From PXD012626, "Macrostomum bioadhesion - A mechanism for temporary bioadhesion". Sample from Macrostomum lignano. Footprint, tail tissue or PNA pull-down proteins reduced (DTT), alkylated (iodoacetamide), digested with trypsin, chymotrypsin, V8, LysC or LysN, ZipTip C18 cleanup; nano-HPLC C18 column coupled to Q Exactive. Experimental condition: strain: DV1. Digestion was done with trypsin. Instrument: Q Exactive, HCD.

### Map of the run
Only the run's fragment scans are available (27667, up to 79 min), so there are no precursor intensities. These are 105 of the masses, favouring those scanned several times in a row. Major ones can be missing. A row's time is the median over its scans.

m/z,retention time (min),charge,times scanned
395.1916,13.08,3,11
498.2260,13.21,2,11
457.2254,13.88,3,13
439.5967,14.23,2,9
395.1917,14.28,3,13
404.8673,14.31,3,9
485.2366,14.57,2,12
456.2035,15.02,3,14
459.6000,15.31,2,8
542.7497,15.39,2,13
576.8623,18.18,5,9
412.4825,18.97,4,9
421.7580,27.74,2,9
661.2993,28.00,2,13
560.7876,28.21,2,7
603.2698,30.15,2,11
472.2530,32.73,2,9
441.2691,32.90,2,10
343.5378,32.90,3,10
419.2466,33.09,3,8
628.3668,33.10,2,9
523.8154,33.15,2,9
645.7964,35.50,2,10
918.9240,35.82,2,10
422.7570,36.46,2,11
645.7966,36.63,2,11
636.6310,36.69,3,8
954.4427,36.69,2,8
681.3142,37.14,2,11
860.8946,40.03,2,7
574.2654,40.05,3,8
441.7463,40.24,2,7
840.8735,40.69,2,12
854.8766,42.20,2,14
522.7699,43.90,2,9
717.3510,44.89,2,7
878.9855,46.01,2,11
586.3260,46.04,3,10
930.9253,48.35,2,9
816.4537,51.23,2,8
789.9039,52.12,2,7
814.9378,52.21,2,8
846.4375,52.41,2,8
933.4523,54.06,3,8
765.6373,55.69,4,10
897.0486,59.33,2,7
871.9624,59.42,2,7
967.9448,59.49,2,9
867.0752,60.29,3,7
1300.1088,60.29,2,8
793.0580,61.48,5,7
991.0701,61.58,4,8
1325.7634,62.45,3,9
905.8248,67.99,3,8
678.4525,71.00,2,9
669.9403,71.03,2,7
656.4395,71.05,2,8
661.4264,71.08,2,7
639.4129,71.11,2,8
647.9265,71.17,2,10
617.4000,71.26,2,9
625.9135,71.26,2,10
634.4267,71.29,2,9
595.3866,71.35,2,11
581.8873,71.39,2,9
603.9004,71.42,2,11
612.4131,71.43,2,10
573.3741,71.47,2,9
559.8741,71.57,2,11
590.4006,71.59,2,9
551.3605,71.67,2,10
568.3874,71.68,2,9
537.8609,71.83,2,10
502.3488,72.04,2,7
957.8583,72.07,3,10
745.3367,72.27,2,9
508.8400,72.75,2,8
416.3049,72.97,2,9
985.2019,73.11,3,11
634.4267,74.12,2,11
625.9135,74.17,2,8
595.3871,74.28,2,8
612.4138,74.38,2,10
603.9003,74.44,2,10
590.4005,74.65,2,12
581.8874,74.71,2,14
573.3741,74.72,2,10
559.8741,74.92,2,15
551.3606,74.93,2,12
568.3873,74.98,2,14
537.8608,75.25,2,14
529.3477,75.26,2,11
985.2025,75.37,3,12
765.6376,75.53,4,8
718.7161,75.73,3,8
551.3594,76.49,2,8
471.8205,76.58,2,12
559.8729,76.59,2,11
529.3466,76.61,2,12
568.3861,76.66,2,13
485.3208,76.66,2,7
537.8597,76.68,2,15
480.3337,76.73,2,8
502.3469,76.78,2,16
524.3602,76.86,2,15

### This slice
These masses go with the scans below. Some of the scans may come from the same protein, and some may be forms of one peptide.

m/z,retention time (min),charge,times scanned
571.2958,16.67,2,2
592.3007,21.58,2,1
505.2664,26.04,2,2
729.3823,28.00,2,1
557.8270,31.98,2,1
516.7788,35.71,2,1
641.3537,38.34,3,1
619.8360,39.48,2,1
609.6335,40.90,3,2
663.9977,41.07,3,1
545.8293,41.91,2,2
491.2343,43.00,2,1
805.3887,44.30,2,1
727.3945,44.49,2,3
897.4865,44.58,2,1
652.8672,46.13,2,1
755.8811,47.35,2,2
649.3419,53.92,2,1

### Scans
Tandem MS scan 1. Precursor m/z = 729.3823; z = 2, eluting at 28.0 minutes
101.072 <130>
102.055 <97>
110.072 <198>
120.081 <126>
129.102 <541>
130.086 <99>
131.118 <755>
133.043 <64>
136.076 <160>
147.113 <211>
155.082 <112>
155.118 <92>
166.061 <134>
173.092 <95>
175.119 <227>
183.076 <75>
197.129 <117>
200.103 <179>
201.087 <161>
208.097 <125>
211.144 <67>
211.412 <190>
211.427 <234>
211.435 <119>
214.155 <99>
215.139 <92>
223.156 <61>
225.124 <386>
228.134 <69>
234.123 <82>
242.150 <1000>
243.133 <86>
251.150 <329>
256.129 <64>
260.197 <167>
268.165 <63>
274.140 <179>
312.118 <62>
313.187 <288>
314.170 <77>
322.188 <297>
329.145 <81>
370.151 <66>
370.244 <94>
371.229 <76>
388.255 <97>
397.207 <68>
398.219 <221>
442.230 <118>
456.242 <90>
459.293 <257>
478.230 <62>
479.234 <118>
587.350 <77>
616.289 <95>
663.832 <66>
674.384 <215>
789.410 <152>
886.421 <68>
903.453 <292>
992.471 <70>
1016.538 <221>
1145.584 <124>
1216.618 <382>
Annotated peaks: 101.07 -> Q immonium, 102.06 -> E immonium, 129.10 -> y(1)-H2O, 130.09 -> y(1)-NH3, 147.11 -> y(1), 173.09 -> int. AE-CO, 183.08 -> int. AE-H2O, 200.10 -> int. QA, 201.09 -> int. AE, 214.16 -> a(2), 215.14 -> int. EL-CO, 225.12 -> b(2)-NH3, 228.13 -> int. LN, 242.15 -> b(2), 243.13 -> int. EL, 260.20 -> y(2), 313.19 -> b(3), 314.17 -> int. AEL, 329.15 -> int. QAE, 370.24 -> y(3)-H2O, 371.23 -> y(3)-NH3, 388.26 -> y(3), 442.23 -> b(4), 459.29 -> y(4), 587.35 -> y(5), 663.83 -> y(12)-H2O^2+, 674.38 -> y(6), 789.41 -> y(7), 886.42 -> y(8)-NH3, 903.45 -> y(8), 1016.54 -> y(9), 1145.58 -> y(10), 1216.62 -> y(11)
Match: LQAELNDSQAQLK
Probability: 99%
Source protein: LTD domain-containing protein (BOX15_Mlig006039g1, A0A267GXJ7)

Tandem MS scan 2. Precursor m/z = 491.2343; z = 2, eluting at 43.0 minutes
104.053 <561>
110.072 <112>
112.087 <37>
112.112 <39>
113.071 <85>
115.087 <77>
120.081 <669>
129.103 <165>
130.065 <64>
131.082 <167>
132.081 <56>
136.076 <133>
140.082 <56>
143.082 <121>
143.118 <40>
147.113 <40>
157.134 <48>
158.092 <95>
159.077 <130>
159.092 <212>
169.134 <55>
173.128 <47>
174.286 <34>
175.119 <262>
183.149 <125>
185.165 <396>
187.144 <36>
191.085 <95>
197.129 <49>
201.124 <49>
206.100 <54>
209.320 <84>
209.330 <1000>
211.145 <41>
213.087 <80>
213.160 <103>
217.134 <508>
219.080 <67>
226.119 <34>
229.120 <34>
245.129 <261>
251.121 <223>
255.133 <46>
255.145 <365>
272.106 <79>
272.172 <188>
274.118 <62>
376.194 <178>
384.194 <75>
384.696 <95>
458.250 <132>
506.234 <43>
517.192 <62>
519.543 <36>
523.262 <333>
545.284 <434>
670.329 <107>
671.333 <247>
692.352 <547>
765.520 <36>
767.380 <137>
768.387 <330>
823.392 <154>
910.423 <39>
Annotated peaks: 104.05 -> M immonium, 112.09 -> R-NH3 immonium, 120.08 -> F immonium, 131.08 -> a(2), 158.09 -> y(1)-NH3, 159.08 -> b(2), 159.09 -> W immonium, 175.12 -> y(1), 255.15 -> y(2)-NH3, 272.11 -> b(3)-H2O, 272.17 -> y(2), 458.25 -> y(3), 545.28 -> y(4), 692.35 -> y(5), 823.39 -> y(6), 910.42 -> y(7)
Match: ASMFSWPR
Probability: 99%
Source protein: Carbamoyl phosphate synthase arginine-specific large chain (BOX15_Mlig018998g1, A0A267E8J7)

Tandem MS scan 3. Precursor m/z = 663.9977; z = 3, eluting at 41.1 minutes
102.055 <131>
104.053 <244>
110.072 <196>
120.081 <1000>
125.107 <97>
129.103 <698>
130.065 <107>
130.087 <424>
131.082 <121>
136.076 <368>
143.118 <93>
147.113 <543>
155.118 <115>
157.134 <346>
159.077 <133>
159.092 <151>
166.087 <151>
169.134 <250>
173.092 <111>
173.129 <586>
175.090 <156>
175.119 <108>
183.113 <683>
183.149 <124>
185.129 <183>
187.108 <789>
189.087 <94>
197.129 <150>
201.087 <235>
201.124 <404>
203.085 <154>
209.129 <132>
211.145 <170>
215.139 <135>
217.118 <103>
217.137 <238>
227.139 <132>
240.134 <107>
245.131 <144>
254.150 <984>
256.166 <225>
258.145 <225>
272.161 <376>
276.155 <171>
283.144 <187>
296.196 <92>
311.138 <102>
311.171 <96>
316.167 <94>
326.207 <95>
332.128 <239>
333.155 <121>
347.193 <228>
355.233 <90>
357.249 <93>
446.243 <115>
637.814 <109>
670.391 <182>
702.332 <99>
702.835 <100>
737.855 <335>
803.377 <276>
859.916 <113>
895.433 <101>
Annotated peaks: 102.06 -> E immonium, 104.05 -> M immonium, 129.10 -> y(1)-H2O, 130.09 -> y(1)-NH3, 147.11 -> y(1), 173.13 -> a(2), 183.11 -> b(2)-H2O, 201.12 -> b(2), 254.15 -> b(3)-H2O, 258.15 -> y(2)-H2O, 272.16 -> b(3), 276.16 -> y(2), 316.17 -> int. ALM, 332.13 -> int. MAE, 347.19 -> y(3), 637.81 -> y(11)^2+, 702.33 -> y(12)^2+, 702.84 -> y(12)^2+ iso1, 737.86 -> y(13)^2+, 803.38 -> y(14)^2+, 859.92 -> y(15)^2+, 895.43 -> y(16)^2+
Match: LSALMAEIEAEREAEAEK
Probability: 99%
Source protein: Proteasome subunit alpha type (BOX15_Mlig009629g1, A0A267H5G8)

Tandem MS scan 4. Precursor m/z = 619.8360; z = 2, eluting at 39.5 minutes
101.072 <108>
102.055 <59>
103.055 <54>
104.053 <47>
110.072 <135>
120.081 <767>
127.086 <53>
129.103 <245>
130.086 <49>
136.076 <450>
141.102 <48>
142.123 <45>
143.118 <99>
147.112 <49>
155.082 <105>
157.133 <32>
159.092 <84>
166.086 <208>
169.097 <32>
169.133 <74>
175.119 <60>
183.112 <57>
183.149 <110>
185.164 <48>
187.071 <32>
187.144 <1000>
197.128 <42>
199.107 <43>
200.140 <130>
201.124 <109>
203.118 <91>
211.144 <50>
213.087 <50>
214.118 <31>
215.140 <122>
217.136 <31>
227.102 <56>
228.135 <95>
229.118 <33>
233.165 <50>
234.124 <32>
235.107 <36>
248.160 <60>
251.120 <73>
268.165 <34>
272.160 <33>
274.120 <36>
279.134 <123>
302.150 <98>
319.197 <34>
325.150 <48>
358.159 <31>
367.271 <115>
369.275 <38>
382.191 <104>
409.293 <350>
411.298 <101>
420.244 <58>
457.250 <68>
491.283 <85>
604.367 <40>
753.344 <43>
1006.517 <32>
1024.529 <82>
Annotated peaks: 120.08 -> F immonium, 129.10 -> y(1)-H2O, 130.09 -> y(1)-NH3, 147.11 -> y(1), 187.14 -> a(2), 197.13 -> b(2)-H2O, 215.14 -> b(2), 248.16 -> y(2), 272.16 -> b(3), 319.20 -> y(3), 420.24 -> y(4), 491.28 -> y(5), 604.37 -> y(6), 1006.52 -> y(10)-H2O, 1024.53 -> y(10)
Match: TLGTDFIATATK
Probability: 99%
Source protein: Carbamoyl phosphate synthase arginine-specific large chain (BOX15_Mlig018998g1, A0A267E8J7)

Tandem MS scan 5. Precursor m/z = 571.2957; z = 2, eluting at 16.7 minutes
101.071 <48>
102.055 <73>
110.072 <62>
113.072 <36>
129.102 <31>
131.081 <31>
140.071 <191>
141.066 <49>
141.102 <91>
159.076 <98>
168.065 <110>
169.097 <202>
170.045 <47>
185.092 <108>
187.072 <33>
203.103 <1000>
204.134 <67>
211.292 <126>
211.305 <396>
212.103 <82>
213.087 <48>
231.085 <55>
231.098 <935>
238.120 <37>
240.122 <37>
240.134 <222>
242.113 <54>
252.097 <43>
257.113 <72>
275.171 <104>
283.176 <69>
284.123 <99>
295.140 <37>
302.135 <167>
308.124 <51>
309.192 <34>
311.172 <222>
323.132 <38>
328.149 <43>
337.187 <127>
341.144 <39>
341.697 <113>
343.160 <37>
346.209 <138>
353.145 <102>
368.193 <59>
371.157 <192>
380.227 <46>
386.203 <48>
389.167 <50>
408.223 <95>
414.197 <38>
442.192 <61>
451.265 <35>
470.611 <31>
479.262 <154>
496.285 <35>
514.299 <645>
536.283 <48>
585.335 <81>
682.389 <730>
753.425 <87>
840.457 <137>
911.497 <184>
Annotated peaks: 102.06 -> E immonium, 129.10 -> y(1)-H2O, 131.08 -> int. AS-CO, 141.07 -> int. AS-H2O, 141.10 -> int. AP-CO, 159.08 -> int. AS, 169.10 -> int. AP, 203.10 -> a(2), 204.13 -> y(2), 213.09 -> b(2)-H2O, 231.10 -> b(2), 240.13 -> int. APA, 275.17 -> y(3), 284.12 -> b(3)-H2O, 302.14 -> b(3), 311.17 -> int. APAA, 337.19 -> int. APAP, 341.70 -> y(8)^2+, 346.21 -> y(4), 368.19 -> int. PAAAG, 371.16 -> b(4)-H2O, 389.17 -> b(4), 408.22 -> int. PAPAA, 442.19 -> b(5)-H2O, 479.26 -> int. PAPAAA, 514.30 -> y(6), 585.34 -> y(7), 682.39 -> y(8), 753.43 -> y(9), 840.46 -> y(10), 911.50 -> y(11)
Match: TEASAPAPAAAGK
Probability: 99%
Source protein: H15 domain-containing protein (BOX15_Mlig024387g2, A0A267EZY1)

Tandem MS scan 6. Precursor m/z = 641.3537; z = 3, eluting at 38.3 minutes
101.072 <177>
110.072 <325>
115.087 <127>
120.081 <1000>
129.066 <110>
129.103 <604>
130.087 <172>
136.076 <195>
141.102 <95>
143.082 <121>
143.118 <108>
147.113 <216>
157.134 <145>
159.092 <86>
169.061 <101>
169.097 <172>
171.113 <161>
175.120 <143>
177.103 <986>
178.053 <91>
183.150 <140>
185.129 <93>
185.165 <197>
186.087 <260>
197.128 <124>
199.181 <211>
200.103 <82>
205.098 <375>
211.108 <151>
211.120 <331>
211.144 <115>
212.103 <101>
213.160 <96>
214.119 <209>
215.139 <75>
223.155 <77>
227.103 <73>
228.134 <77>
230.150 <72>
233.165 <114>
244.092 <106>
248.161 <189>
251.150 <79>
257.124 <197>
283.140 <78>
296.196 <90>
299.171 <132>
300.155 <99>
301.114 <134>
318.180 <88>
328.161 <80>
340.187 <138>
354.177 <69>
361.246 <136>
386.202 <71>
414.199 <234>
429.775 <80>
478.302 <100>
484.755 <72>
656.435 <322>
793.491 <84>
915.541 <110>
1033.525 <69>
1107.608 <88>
Annotated peaks: 101.07 -> Q immonium, 110.07 -> H immonium, 120.08 -> F immonium, 129.10 -> y(1)-H2O, 130.09 -> y(1)-NH3, 147.11 -> y(1), 177.10 -> a(2), 205.10 -> b(2), 214.12 -> int. AAA, 230.15 -> y(2)-H2O, 248.16 -> y(2), 257.12 -> int. GQA, 296.20 -> int. PVV, 299.17 -> int. LGQ, 318.18 -> b(3), 328.16 -> int. GQAA, 361.25 -> y(3), 414.20 -> int. VNAE, 656.44 -> y(6), 793.49 -> y(7), 1107.61 -> y(10)
Match: GFLGQAAAVNAEHPVVLTK
Probability: 90%
Source protein: Carbamoyl phosphate synthase arginine-specific large chain (BOX15_Mlig018998g1, A0A267E8J7)

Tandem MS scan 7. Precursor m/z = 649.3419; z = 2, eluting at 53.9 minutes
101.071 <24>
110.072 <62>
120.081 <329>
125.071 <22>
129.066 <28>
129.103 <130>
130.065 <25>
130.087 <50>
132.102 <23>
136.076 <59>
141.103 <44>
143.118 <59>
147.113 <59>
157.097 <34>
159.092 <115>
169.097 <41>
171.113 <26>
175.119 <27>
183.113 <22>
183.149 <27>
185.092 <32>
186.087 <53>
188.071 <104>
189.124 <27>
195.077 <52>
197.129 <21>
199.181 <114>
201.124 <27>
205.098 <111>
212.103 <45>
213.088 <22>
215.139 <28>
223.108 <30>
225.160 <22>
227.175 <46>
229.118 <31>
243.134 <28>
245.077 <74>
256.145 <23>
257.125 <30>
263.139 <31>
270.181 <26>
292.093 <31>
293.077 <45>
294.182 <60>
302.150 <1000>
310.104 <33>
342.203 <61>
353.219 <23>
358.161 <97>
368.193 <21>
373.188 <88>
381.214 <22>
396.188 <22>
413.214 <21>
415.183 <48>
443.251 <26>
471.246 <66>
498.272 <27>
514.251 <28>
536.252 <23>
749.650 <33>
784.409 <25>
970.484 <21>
Annotated peaks: 101.07 -> Q immonium, 159.09 -> W immonium, 199.18 -> a(2), 205.10 -> y(1), 227.18 -> b(2), 257.13 -> int. GQA, 270.18 -> int. IGV, 302.15 -> y(2), 342.20 -> b(3), 358.16 -> int. LDE, 373.19 -> y(3), 415.18 -> int. DEIG, 443.25 -> a(4), 471.25 -> b(4)
Match: ILDEIGVGQAPW
Probability: 99%
Source protein: Carbamoyl phosphate synthase arginine-specific large chain (BOX15_Mlig018998g1, A0A267E8J7)

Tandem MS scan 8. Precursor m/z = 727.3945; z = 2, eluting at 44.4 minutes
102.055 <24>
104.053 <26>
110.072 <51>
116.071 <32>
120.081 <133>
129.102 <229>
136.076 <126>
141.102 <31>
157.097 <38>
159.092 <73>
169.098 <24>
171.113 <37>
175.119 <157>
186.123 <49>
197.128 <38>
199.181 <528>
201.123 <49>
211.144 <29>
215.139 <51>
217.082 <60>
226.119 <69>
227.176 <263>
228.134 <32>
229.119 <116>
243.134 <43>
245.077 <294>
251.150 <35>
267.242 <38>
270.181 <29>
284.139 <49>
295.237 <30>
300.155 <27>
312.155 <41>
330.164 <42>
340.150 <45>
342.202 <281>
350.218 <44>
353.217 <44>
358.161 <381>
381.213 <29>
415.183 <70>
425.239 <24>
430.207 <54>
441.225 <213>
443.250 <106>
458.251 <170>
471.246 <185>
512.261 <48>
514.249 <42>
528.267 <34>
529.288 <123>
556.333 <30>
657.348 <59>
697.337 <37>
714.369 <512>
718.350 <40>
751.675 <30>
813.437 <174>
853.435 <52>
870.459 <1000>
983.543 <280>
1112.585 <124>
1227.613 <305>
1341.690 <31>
Compared with scan 7, the neutral mass is about 156.11 Da heavier. Recurring here: that scan's b(2), b(3) and b(4). Shifted by that mass: that scan's y(2) to 458.25 (y(3) here), y(3) to 529.29 (y(4) here).
Annotated peaks: 102.06 -> E immonium, 129.10 -> int. GV-CO, 141.10 -> int. AP-CO, 157.10 -> int. GV, 159.09 -> W immonium, 169.10 -> int. AP, 171.11 -> int. IG, 175.12 -> y(1), 199.18 -> a(2), 201.12 -> int. LD-CO, 215.14 -> int. EI-CO, 217.08 -> int. DE-CO, 227.18 -> b(2), 229.12 -> int. LD, 243.13 -> int. EI, 245.08 -> int. DE, 270.18 -> int. IGV, 284.14 -> int. PW, 300.16 -> int. EIG, 340.15 -> int. LDE-H2O, 342.20 -> b(3), 358.16 -> int. LDE, 415.18 -> int. DEIG, 441.23 -> y(3)-NH3, 443.25 -> a(4), 458.25 -> y(3), 471.25 -> b(4), 512.26 -> y(4)-NH3, 529.29 -> y(4), 657.35 -> y(5), 697.34 -> y(6)-NH3, 714.37 -> y(6), 813.44 -> y(7), 853.44 -> y(8)-NH3, 870.46 -> y(8), 983.54 -> y(9), 1112.59 -> y(10), 1227.61 -> y(11)
Match: ILDEIGVGQAPWR
Probability: 99%
Source protein: Carbamoyl phosphate synthase arginine-specific large chain (BOX15_Mlig018998g1, A0A267E8J7)

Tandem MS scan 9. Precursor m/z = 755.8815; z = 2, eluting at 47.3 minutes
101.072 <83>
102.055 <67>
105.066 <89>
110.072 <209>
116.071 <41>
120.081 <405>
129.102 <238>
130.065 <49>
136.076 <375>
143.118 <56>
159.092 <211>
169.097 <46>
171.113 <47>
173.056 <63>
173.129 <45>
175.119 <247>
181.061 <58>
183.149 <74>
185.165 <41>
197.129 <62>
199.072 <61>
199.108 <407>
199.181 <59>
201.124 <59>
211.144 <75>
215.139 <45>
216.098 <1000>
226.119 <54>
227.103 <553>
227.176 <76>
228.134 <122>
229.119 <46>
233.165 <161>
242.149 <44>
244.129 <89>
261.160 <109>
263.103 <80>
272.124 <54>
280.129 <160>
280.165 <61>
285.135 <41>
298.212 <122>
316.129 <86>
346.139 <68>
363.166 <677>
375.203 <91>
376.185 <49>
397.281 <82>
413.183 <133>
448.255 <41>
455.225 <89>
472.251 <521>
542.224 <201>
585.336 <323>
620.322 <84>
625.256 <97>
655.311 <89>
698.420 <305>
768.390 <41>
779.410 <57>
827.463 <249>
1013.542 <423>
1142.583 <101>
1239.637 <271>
Annotated peaks: 102.06 -> E immonium, 159.09 -> W immonium, 173.06 -> b(2), 175.12 -> y(1), 244.13 -> a(3), 272.12 -> b(3), 375.20 -> y(3), 413.18 -> int. PEW, 455.23 -> y(4)-NH3, 472.25 -> y(4), 542.22 -> int. PEWE, 585.34 -> y(5), 620.32 -> y(10)^2+, 655.31 -> int. PEWEI, 698.42 -> y(6), 768.39 -> int. PEWEIL, 827.46 -> y(7), 1013.54 -> y(8), 1142.58 -> y(9), 1239.64 -> y(10)
Match: DGVPEWEILPAER
Probability: 99%
Source protein: Proteasome subunit alpha type (BOX15_Mlig009629g1, A0A267H5G8)

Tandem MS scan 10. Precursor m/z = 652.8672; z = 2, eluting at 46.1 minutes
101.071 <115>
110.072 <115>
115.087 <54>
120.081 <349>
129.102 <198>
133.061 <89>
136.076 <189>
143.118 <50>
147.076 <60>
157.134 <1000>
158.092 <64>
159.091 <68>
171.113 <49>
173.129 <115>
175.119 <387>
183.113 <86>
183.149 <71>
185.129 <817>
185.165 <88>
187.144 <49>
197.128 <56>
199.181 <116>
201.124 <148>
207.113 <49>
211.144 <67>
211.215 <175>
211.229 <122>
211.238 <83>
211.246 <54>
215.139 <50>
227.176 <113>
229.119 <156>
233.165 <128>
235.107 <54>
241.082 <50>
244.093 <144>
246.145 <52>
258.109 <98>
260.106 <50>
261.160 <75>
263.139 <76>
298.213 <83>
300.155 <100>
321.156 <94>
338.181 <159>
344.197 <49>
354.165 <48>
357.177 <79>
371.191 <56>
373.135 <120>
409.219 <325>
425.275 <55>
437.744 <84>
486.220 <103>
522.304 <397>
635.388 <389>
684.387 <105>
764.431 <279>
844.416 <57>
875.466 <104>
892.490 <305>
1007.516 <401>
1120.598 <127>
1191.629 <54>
Annotated peaks: 101.07 -> Q immonium, 136.08 -> Y immonium, 157.13 -> a(2), 158.09 -> y(1)-NH3, 175.12 -> y(1), 185.13 -> b(2), 199.18 -> int. IL-CO, 201.12 -> int. LD-CO, 207.11 -> int. AY-CO, 227.18 -> int. IL, 229.12 -> int. LD, 235.11 -> int. AY, 244.09 -> int. DQ, 258.11 -> int. QE, 298.21 -> b(3), 300.16 -> int. ALD, 321.16 -> y(2)-NH3, 338.18 -> y(2), 357.18 -> int. LDQ, 371.19 -> int. QEI, 373.14 -> int. DQE, 409.22 -> y(3), 437.74 -> y(7)-H2O^2+, 486.22 -> int. LDQE, 522.30 -> y(4), 635.39 -> y(5), 764.43 -> y(6), 875.47 -> y(7)-NH3, 892.49 -> y(7), 1007.52 -> y(8), 1120.60 -> y(9), 1191.63 -> y(10)
Match: LALDQEILAYR
Probability: 99%
Source protein: LTD domain-containing protein (BOX15_Mlig006039g1, A0A267GXJ7)

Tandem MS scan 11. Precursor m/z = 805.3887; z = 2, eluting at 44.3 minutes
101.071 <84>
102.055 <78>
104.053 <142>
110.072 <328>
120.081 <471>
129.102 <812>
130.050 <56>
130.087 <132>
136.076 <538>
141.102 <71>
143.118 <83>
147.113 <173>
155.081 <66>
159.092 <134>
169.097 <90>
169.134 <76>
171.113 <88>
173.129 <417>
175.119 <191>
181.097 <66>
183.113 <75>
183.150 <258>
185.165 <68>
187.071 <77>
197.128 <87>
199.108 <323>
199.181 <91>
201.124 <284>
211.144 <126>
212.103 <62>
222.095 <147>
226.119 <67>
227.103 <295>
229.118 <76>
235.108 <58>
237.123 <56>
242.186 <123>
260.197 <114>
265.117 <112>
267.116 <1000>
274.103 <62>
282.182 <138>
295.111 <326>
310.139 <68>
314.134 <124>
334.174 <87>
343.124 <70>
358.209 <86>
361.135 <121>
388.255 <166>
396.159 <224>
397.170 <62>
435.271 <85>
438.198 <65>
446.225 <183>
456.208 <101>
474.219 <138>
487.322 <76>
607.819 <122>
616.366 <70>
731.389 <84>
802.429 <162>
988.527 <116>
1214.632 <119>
Annotated peaks: 102.06 -> E immonium, 104.05 -> M immonium, 129.10 -> y(1)-H2O, 130.09 -> y(1)-NH3, 136.08 -> Y immonium, 147.11 -> y(1), 242.19 -> y(2)-H2O, 260.20 -> y(2), 267.12 -> a(2), 295.11 -> b(2), 314.13 -> int. PES, 388.26 -> y(4), 396.16 -> b(3), 487.32 -> y(5), 607.82 -> y(12)^2+, 616.37 -> y(6), 731.39 -> y(7), 802.43 -> y(8), 988.53 -> y(10), 1214.63 -> y(12)
Match: MYTPESVADEVGAIK
Probability: 99%
Source protein: Proteasome subunit alpha type (BOX15_Mlig009629g1, A0A267H5G8)

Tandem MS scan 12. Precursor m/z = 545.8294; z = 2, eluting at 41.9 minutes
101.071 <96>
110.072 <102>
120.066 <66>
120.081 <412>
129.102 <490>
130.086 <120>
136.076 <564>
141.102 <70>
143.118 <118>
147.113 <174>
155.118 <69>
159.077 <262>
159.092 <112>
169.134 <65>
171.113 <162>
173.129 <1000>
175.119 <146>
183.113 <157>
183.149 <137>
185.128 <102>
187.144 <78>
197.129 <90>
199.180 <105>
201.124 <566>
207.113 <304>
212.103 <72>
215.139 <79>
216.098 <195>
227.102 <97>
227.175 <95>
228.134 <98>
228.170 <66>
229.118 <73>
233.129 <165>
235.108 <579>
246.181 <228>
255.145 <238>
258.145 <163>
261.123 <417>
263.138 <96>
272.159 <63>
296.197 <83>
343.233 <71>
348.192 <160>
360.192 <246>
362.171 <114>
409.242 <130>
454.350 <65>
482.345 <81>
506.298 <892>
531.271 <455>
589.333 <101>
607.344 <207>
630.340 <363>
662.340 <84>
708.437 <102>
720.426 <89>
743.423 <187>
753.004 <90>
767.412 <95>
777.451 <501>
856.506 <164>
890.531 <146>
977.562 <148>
Annotated peaks: 129.10 -> y(1)-H2O, 130.09 -> y(1)-NH3, 136.08 -> Y immonium, 147.11 -> y(1), 173.13 -> a(2), 183.11 -> b(2)-H2O, 201.12 -> b(2), 228.17 -> y(2)-H2O, 246.18 -> y(2), 258.15 -> int. SLG, 272.16 -> int. GLT, 296.20 -> b(3)-H2O, 360.19 -> int. PYV, 362.17 -> int. TPY, 409.24 -> y(3), 506.30 -> y(4), 589.33 -> y(5)-H2O, 607.34 -> y(5), 720.43 -> y(6), 777.45 -> y(7), 890.53 -> y(8), 977.56 -> y(9)
Match: LSLGLTPYVK
Probability: 99%
Source protein: Carbamoyl phosphate synthase arginine-specific large chain (BOX15_Mlig018998g1, A0A267E8J7)

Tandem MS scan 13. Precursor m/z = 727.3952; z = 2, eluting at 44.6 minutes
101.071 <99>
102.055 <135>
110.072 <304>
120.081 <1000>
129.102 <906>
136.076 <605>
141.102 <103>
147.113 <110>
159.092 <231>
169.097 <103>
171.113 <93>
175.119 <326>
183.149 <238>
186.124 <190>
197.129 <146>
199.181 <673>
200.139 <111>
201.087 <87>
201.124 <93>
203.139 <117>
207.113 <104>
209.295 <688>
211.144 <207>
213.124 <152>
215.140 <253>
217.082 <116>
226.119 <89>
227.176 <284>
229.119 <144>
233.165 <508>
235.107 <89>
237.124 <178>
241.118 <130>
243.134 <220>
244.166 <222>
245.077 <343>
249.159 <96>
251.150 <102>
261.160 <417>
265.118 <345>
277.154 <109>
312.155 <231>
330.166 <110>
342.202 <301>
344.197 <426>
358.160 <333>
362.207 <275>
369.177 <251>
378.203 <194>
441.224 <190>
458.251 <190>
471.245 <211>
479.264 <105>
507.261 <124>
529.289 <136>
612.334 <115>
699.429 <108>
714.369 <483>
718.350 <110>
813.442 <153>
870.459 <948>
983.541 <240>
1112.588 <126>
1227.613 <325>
Same precursor as scan 8 and at about the same time. Recurring here: scan 8's y(3), y(4), y(6), y(7), y(8), y(9), y(10) and y(11).
Annotated peaks: 101.07 -> Q immonium, 102.06 -> E immonium, 159.09 -> W immonium, 175.12 -> y(1), 199.18 -> a(2), 227.18 -> b(2), 342.20 -> b(3), 358.16 -> int. LDE, 441.22 -> y(3)-NH3, 458.25 -> y(3), 471.25 -> b(4), 529.29 -> y(4), 714.37 -> y(6), 813.44 -> y(7), 870.46 -> y(8), 983.54 -> y(9), 1112.59 -> y(10), 1227.61 -> y(11)
Match: ILDEIGVGQAPWR
Probability: 99%
Source protein: Carbamoyl phosphate synthase arginine-specific large chain (BOX15_Mlig018998g1, A0A267E8J7)

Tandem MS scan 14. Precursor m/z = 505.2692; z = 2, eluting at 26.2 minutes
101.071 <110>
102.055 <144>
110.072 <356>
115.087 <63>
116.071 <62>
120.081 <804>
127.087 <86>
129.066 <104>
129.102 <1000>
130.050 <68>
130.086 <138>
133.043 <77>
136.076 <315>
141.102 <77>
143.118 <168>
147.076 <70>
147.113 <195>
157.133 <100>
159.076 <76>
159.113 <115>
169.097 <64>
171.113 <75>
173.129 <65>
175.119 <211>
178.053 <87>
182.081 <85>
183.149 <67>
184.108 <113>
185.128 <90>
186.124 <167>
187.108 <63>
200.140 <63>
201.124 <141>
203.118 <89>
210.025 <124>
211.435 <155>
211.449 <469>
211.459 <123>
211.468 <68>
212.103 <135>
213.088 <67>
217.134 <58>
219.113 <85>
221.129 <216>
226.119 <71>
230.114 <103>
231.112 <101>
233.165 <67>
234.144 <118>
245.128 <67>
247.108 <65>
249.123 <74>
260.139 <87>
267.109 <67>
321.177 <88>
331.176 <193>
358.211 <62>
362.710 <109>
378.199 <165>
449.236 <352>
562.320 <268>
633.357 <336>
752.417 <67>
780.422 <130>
Annotated peaks: 101.07 -> a(2), 120.08 -> F immonium, 129.07 -> b(2), 129.10 -> y(1)-H2O, 130.09 -> y(1)-NH3, 147.11 -> y(1), 212.10 -> b(3)-H2O, 230.11 -> b(3), 234.14 -> y(2), 321.18 -> y(3), 378.20 -> y(4), 449.24 -> y(5), 562.32 -> y(6), 633.36 -> y(7), 780.42 -> y(8)
Match: AGTFAIAGSSK
Probability: 99%
Source protein: Tyrosine-protein kinase ephrin type A/B receptor-like domain-containing protein (BOX15_Mlig000334g4, A0A267G763)

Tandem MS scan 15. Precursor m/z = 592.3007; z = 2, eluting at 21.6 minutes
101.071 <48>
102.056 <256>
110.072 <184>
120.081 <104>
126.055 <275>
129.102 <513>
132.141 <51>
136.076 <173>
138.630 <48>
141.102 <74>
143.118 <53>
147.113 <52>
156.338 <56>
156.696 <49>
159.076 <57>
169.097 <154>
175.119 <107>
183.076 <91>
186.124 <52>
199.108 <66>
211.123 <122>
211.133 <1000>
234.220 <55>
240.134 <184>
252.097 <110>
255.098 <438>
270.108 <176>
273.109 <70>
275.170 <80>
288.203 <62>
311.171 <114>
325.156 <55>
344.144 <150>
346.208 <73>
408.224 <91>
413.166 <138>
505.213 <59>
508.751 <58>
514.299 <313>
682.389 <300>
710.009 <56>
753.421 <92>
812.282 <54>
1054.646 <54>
Compared with scan 5, the neutral mass is about 42.01 Da heavier. Recurring here: scan 5's y(3), y(4), y(6), y(8) and y(9). Moved by the same mass: scan 5's b(2) to 273.11, b(3) to 344.14.
Annotated peaks: 102.06 -> E immonium, 129.10 -> y(1)-H2O, 147.11 -> y(1), 186.12 -> y(2)-H2O, 240.13 -> int. APA, 255.10 -> b(2)-H2O, 273.11 -> b(2), 275.17 -> y(3), 311.17 -> int. APAA, 344.14 -> b(3), 346.21 -> y(4), 408.22 -> int. PAPAA, 413.17 -> b(4)-H2O, 514.30 -> y(6), 682.39 -> y(8), 753.42 -> y(9)
Match: (ac)-TEASAPAPAAAGK
Probability: 99%
Source protein: H15 domain-containing protein (BOX15_Mlig024387g2, A0A267EZY1)

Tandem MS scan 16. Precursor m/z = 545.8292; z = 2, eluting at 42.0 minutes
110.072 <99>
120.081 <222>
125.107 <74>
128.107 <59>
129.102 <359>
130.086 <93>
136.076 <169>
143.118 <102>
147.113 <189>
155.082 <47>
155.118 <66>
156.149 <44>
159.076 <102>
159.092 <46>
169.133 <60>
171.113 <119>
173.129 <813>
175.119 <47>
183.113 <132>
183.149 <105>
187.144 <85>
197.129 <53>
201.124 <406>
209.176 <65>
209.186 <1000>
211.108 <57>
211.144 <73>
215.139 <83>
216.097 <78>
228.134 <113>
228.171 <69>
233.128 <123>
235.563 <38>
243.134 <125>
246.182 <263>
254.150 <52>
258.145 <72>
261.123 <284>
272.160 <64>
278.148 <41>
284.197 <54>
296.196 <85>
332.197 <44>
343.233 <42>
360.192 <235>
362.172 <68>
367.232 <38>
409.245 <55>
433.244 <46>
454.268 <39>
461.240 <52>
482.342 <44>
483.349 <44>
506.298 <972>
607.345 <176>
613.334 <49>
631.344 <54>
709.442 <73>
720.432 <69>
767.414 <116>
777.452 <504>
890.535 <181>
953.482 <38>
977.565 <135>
The same precursor as scan 12 and at about the same time. The peaks in common include scan 12's y(2), y(3), y(4), y(5), y(6), y(7), y(8) and y(9).
Annotated peaks: 129.10 -> y(1)-H2O, 130.09 -> y(1)-NH3, 136.08 -> Y immonium, 143.12 -> int. LG-CO, 147.11 -> y(1), 171.11 -> int. LG, 173.13 -> a(2), 183.11 -> b(2)-H2O, 187.14 -> int. LT-CO, 197.13 -> int. LT-H2O, 201.12 -> b(2), 215.14 -> int. LT, 228.17 -> y(2)-H2O, 233.13 -> int. PY-CO, 246.18 -> y(2), 254.15 -> int. GLT-H2O, 258.15 -> int. SLG, 261.12 -> int. PY, 272.16 -> int. GLT, 284.20 -> int. LGL, 296.20 -> b(3)-H2O, 360.19 -> int. PYV, 362.17 -> int. TPY, 409.25 -> y(3), 461.24 -> int. TPYV, 506.30 -> y(4), 607.35 -> y(5), 720.43 -> y(6), 777.45 -> y(7), 890.54 -> y(8), 977.57 -> y(9)
Match: LSLGLTPYVK
Probability: 99%
Source protein: Carbamoyl phosphate synthase arginine-specific large chain (BOX15_Mlig018998g1, A0A267E8J7)

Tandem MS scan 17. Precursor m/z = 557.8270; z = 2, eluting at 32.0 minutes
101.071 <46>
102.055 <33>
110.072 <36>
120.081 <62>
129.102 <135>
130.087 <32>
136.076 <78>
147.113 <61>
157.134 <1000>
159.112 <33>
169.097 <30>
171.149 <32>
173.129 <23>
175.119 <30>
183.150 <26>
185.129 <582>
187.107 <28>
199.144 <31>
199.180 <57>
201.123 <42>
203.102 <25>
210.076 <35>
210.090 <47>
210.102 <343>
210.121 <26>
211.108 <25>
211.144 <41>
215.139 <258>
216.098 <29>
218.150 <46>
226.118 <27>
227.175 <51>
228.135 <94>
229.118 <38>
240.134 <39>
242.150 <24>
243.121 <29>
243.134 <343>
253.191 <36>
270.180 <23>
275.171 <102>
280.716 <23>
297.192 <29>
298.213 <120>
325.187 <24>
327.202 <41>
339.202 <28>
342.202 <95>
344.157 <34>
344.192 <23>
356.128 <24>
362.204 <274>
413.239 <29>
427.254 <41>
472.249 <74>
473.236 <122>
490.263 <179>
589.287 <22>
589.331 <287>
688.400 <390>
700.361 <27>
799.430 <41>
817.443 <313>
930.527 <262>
Annotated peaks: 101.07 -> Q immonium, 102.06 -> E immonium, 129.10 -> y(1)-H2O, 130.09 -> y(1)-NH3, 147.11 -> y(1), 157.13 -> a(2), 171.15 -> int. VV-CO, 185.13 -> b(2), 199.14 -> int. VV, 199.18 -> int. IL-CO, 201.12 -> y(2)-NH3, 211.11 -> int. EV-H2O, 215.14 -> int. LE-CO, 216.10 -> int. QS, 218.15 -> y(2), 227.18 -> int. IL, 228.14 -> int. VQ, 229.12 -> int. EV, 243.13 -> int. LE, 275.17 -> y(3), 298.21 -> b(3), 327.20 -> int. VVQ, 342.20 -> int. LEV, 344.16 -> int. QSGA, 344.19 -> y(4)-H2O, 362.20 -> y(4), 427.25 -> b(4), 472.25 -> y(5)-H2O, 473.24 -> y(5)-NH3, 490.26 -> y(5), 589.33 -> y(6), 688.40 -> y(7), 799.43 -> y(8)-H2O, 817.44 -> y(8), 930.53 -> y(9)
Match: AILEVVQSGAK
Probability: 99%
Source protein: Proteasome subunit alpha type (BOX15_Mlig009629g1, A0A267H5G8)

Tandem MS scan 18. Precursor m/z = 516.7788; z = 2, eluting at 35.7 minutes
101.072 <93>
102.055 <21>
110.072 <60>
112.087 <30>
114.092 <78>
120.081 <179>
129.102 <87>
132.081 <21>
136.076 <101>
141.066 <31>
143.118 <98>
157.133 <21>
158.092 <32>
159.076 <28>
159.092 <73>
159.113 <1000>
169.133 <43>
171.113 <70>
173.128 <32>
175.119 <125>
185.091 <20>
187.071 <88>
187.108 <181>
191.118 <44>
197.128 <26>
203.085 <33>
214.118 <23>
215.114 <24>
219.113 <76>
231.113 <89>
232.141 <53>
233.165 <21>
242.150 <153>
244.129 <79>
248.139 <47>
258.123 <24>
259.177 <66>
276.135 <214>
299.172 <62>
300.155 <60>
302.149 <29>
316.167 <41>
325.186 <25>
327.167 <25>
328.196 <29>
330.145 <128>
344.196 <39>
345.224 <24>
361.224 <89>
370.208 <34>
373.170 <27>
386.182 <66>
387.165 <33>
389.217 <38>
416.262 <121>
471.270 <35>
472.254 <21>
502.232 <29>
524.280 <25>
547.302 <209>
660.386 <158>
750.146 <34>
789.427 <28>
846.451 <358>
Annotated peaks: 102.06 -> E immonium, 112.09 -> R-NH3 immonium, 143.12 -> int. IG-CO, 158.09 -> y(1)-NH3, 159.08 -> int. GE-CO, 159.11 -> a(2), 171.11 -> int. IG, 175.12 -> y(1), 187.07 -> int. GE, 187.11 -> b(2), 203.09 -> int. MA, 215.11 -> y(2)-NH3, 232.14 -> y(2), 242.15 -> int. AIG, 244.13 -> b(3), 300.16 -> int. GEI, 316.17 -> int. IMA, 328.20 -> y(3)-NH3, 345.22 -> y(3), 373.17 -> b(4), 416.26 -> y(4), 547.30 -> y(5), 660.39 -> y(6), 789.43 -> y(7), 846.45 -> y(8)
Match: SVGEIMAIGR
Probability: 99%
Source protein: Carbamoyl phosphate synthase arginine-specific large chain (BOX15_Mlig018998g1, A0A267E8J7)

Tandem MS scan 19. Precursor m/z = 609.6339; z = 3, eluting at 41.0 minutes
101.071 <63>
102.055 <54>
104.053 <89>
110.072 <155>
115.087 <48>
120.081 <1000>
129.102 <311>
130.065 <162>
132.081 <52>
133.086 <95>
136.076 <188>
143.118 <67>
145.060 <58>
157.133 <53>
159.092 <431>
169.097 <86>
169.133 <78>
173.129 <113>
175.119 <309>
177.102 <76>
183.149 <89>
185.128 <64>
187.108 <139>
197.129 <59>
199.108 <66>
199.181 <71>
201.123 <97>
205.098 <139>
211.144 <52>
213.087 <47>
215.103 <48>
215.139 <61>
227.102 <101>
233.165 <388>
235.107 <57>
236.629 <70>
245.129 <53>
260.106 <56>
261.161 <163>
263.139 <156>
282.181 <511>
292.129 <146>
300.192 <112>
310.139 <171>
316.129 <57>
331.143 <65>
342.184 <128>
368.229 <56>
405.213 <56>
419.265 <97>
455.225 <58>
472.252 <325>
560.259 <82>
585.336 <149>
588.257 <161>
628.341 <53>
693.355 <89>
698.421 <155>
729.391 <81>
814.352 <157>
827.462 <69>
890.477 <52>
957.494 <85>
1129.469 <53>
Relative to scan 9, the neutral mass is about 316.13 Da heavier. Recurring here: scan 9's y(1), y(4), y(5), y(6) and y(7). Moved by the same mass: scan 9's b(3) to 588.26 (b(5) here).
Annotated peaks: 102.06 -> E immonium, 159.09 -> W immonium, 175.12 -> y(1), 236.63 -> y(4)^2+, 282.18 -> int. LPA, 455.23 -> y(4)-NH3, 472.25 -> y(4), 560.26 -> a(5), 585.34 -> y(5), 588.26 -> b(5), 698.42 -> y(6), 814.35 -> b(7), 827.46 -> y(7), 1129.47 -> b(9)
Match: C(cam)RDGVPEWEILPAER
Probability: 99%
Source protein: Proteasome subunit alpha type (BOX15_Mlig009629g1, A0A267H5G8)

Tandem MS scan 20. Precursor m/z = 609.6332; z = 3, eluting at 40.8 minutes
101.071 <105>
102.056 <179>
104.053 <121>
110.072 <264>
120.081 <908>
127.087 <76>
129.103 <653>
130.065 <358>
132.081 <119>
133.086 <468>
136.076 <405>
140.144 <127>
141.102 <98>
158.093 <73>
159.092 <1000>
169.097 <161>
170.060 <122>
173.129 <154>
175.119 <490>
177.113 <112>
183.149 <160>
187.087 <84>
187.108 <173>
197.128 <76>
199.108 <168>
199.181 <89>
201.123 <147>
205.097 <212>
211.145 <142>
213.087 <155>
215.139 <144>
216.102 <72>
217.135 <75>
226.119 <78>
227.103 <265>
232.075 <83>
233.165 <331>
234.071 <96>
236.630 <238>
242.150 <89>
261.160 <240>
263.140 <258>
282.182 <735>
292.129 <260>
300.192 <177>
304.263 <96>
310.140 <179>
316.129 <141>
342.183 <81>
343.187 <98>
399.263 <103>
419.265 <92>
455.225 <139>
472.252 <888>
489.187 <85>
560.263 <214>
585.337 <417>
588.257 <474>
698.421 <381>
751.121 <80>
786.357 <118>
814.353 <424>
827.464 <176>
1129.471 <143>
The same precursor as scan 19 and at about the same time. Recurring here: that scan's b(7), b(9), y(1), y(4), y(4)^2+, y(5), y(6) and y(7).
Annotated peaks: 102.06 -> E immonium, 158.09 -> y(1)-NH3, 159.09 -> W immonium, 175.12 -> y(1), 236.63 -> y(4)^2+, 282.18 -> int. LPA, 455.23 -> y(4)-NH3, 472.25 -> y(4), 489.19 -> b(4), 560.26 -> a(5), 585.34 -> y(5), 588.26 -> b(5), 698.42 -> y(6), 786.36 -> a(7), 814.35 -> b(7), 827.46 -> y(7), 1129.47 -> b(9)
Match: C(cam)RDGVPEWEILPAER
Probability: 99%
Source protein: Proteasome subunit alpha type (BOX15_Mlig009629g1, A0A267H5G8)

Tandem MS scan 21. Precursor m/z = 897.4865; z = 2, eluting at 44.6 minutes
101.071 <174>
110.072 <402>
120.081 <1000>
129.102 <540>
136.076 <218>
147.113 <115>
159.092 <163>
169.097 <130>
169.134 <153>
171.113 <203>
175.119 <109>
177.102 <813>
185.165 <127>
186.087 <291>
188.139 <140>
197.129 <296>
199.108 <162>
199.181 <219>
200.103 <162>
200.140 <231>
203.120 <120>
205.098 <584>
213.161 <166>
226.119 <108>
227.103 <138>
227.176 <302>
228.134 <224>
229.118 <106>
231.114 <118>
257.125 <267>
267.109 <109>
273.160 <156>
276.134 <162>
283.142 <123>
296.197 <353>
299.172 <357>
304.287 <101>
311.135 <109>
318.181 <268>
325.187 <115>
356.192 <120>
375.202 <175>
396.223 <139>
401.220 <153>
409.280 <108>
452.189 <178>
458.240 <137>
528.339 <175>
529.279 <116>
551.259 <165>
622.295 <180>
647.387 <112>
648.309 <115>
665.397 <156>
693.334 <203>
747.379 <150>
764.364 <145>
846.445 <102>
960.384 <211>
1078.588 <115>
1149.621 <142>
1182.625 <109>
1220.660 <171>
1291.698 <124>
Compared with scan 6, this peptide measures about 128.08 Da lighter. The peaks in common include that scan's b(2) and b(3). Moved by the same mass: that scan's y(7) to 665.40 (y(6) here).
Annotated peaks: 101.07 -> Q immonium, 110.07 -> H immonium, 120.08 -> F immonium, 177.10 -> a(2), 205.10 -> b(2), 257.13 -> int. GQA, 296.20 -> int. PVV, 299.17 -> int. LGQ, 318.18 -> b(3), 356.19 -> int. AAVN, 375.20 -> b(4), 409.28 -> int. PVVL, 452.19 -> int. NAEH, 528.34 -> y(5), 647.39 -> y(6)-H2O, 665.40 -> y(6), 1078.59 -> y(10), 1149.62 -> y(11), 1220.66 -> y(12), 1291.70 -> y(13)
Match: GFLGQAAAVNAEHPVVLT
Probability: 90%
Source protein: Carbamoyl phosphate synthase arginine-specific large chain (BOX15_Mlig018998g1, A0A267E8J7)

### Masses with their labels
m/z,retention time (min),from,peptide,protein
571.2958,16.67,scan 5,TEASAPAPAAAGK,H15 domain-containing protein (A0A267EZY1)
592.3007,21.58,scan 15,(ac)-TEASAPAPAAAGK,H15 domain-containing protein (A0A267EZY1)
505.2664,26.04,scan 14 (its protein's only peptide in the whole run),AGTFAIAGSSK,Tyrosine-protein kinase ephrin type A/B receptor-like domain-containing protein (A0A267G763) (rests on one peptide)
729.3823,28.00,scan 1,LQAELNDSQAQLK,LTD domain-containing protein (A0A267GXJ7)
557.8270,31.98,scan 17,AILEVVQSGAK,Proteasome subunit alpha type (A0A267H5G8)
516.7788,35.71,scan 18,SVGEIMAIGR,Carbamoyl phosphate synthase arginine-specific large chain (A0A267E8J7)
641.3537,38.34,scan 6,GFLGQAAAVNAEHPVVLTK,Carbamoyl phosphate synthase arginine-specific large chain (A0A267E8J7)
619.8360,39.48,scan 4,TLGTDFIATATK,Carbamoyl phosphate synthase arginine-specific large chain (A0A267E8J7)
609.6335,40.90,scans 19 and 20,C(cam)RDGVPEWEILPAER,Proteasome subunit alpha type (A0A267H5G8)
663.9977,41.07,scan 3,LSALMAEIEAEREAEAEK,Proteasome subunit alpha type (A0A267H5G8)
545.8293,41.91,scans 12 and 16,LSLGLTPYVK,Carbamoyl phosphate synthase arginine-specific large chain (A0A267E8J7)
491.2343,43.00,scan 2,ASMFSWPR,Carbamoyl phosphate synthase arginine-specific large chain (A0A267E8J7)
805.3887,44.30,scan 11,MYTPESVADEVGAIK,Proteasome subunit alpha type (A0A267H5G8)
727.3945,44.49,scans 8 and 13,ILDEIGVGQAPWR,Carbamoyl phosphate synthase arginine-specific large chain (A0A267E8J7)
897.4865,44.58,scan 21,GFLGQAAAVNAEHPVVLT,Carbamoyl phosphate synthase arginine-specific large chain (A0A267E8J7)
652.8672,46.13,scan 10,LALDQEILAYR,LTD domain-containing protein (A0A267GXJ7)
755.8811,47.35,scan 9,DGVPEWEILPAER,Proteasome subunit alpha type (A0A267H5G8)
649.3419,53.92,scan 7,ILDEIGVGQAPW,Carbamoyl phosphate synthase arginine-specific large chain (A0A267E8J7)

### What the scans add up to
- Scans 1 and 10: 2 peptides of LTD domain-containing protein (BOX15_Mlig006039g1, A0A267GXJ7). These scans cover residues 264-276 and 465-475 of its 667 residues.
- Scans 2, 4, 6, 7, 8, 12, 13, 16, 18 and 21: 8 peptides of Carbamoyl phosphate synthase arginine-specific large chain (BOX15_Mlig018998g1, A0A267E8J7). These scans cover residues 792-801, 933-942, 1095-1107, 1150-1168, 1271-1282 and 1311-1318 of its 1509 residues.
- Scans 3, 9, 11, 17, 19 and 20: 5 peptides of Proteasome subunit alpha type (BOX15_Mlig009629g1, A0A267H5G8). These scans cover residues 182-196, 201-211 and 220-252 of its 258 residues.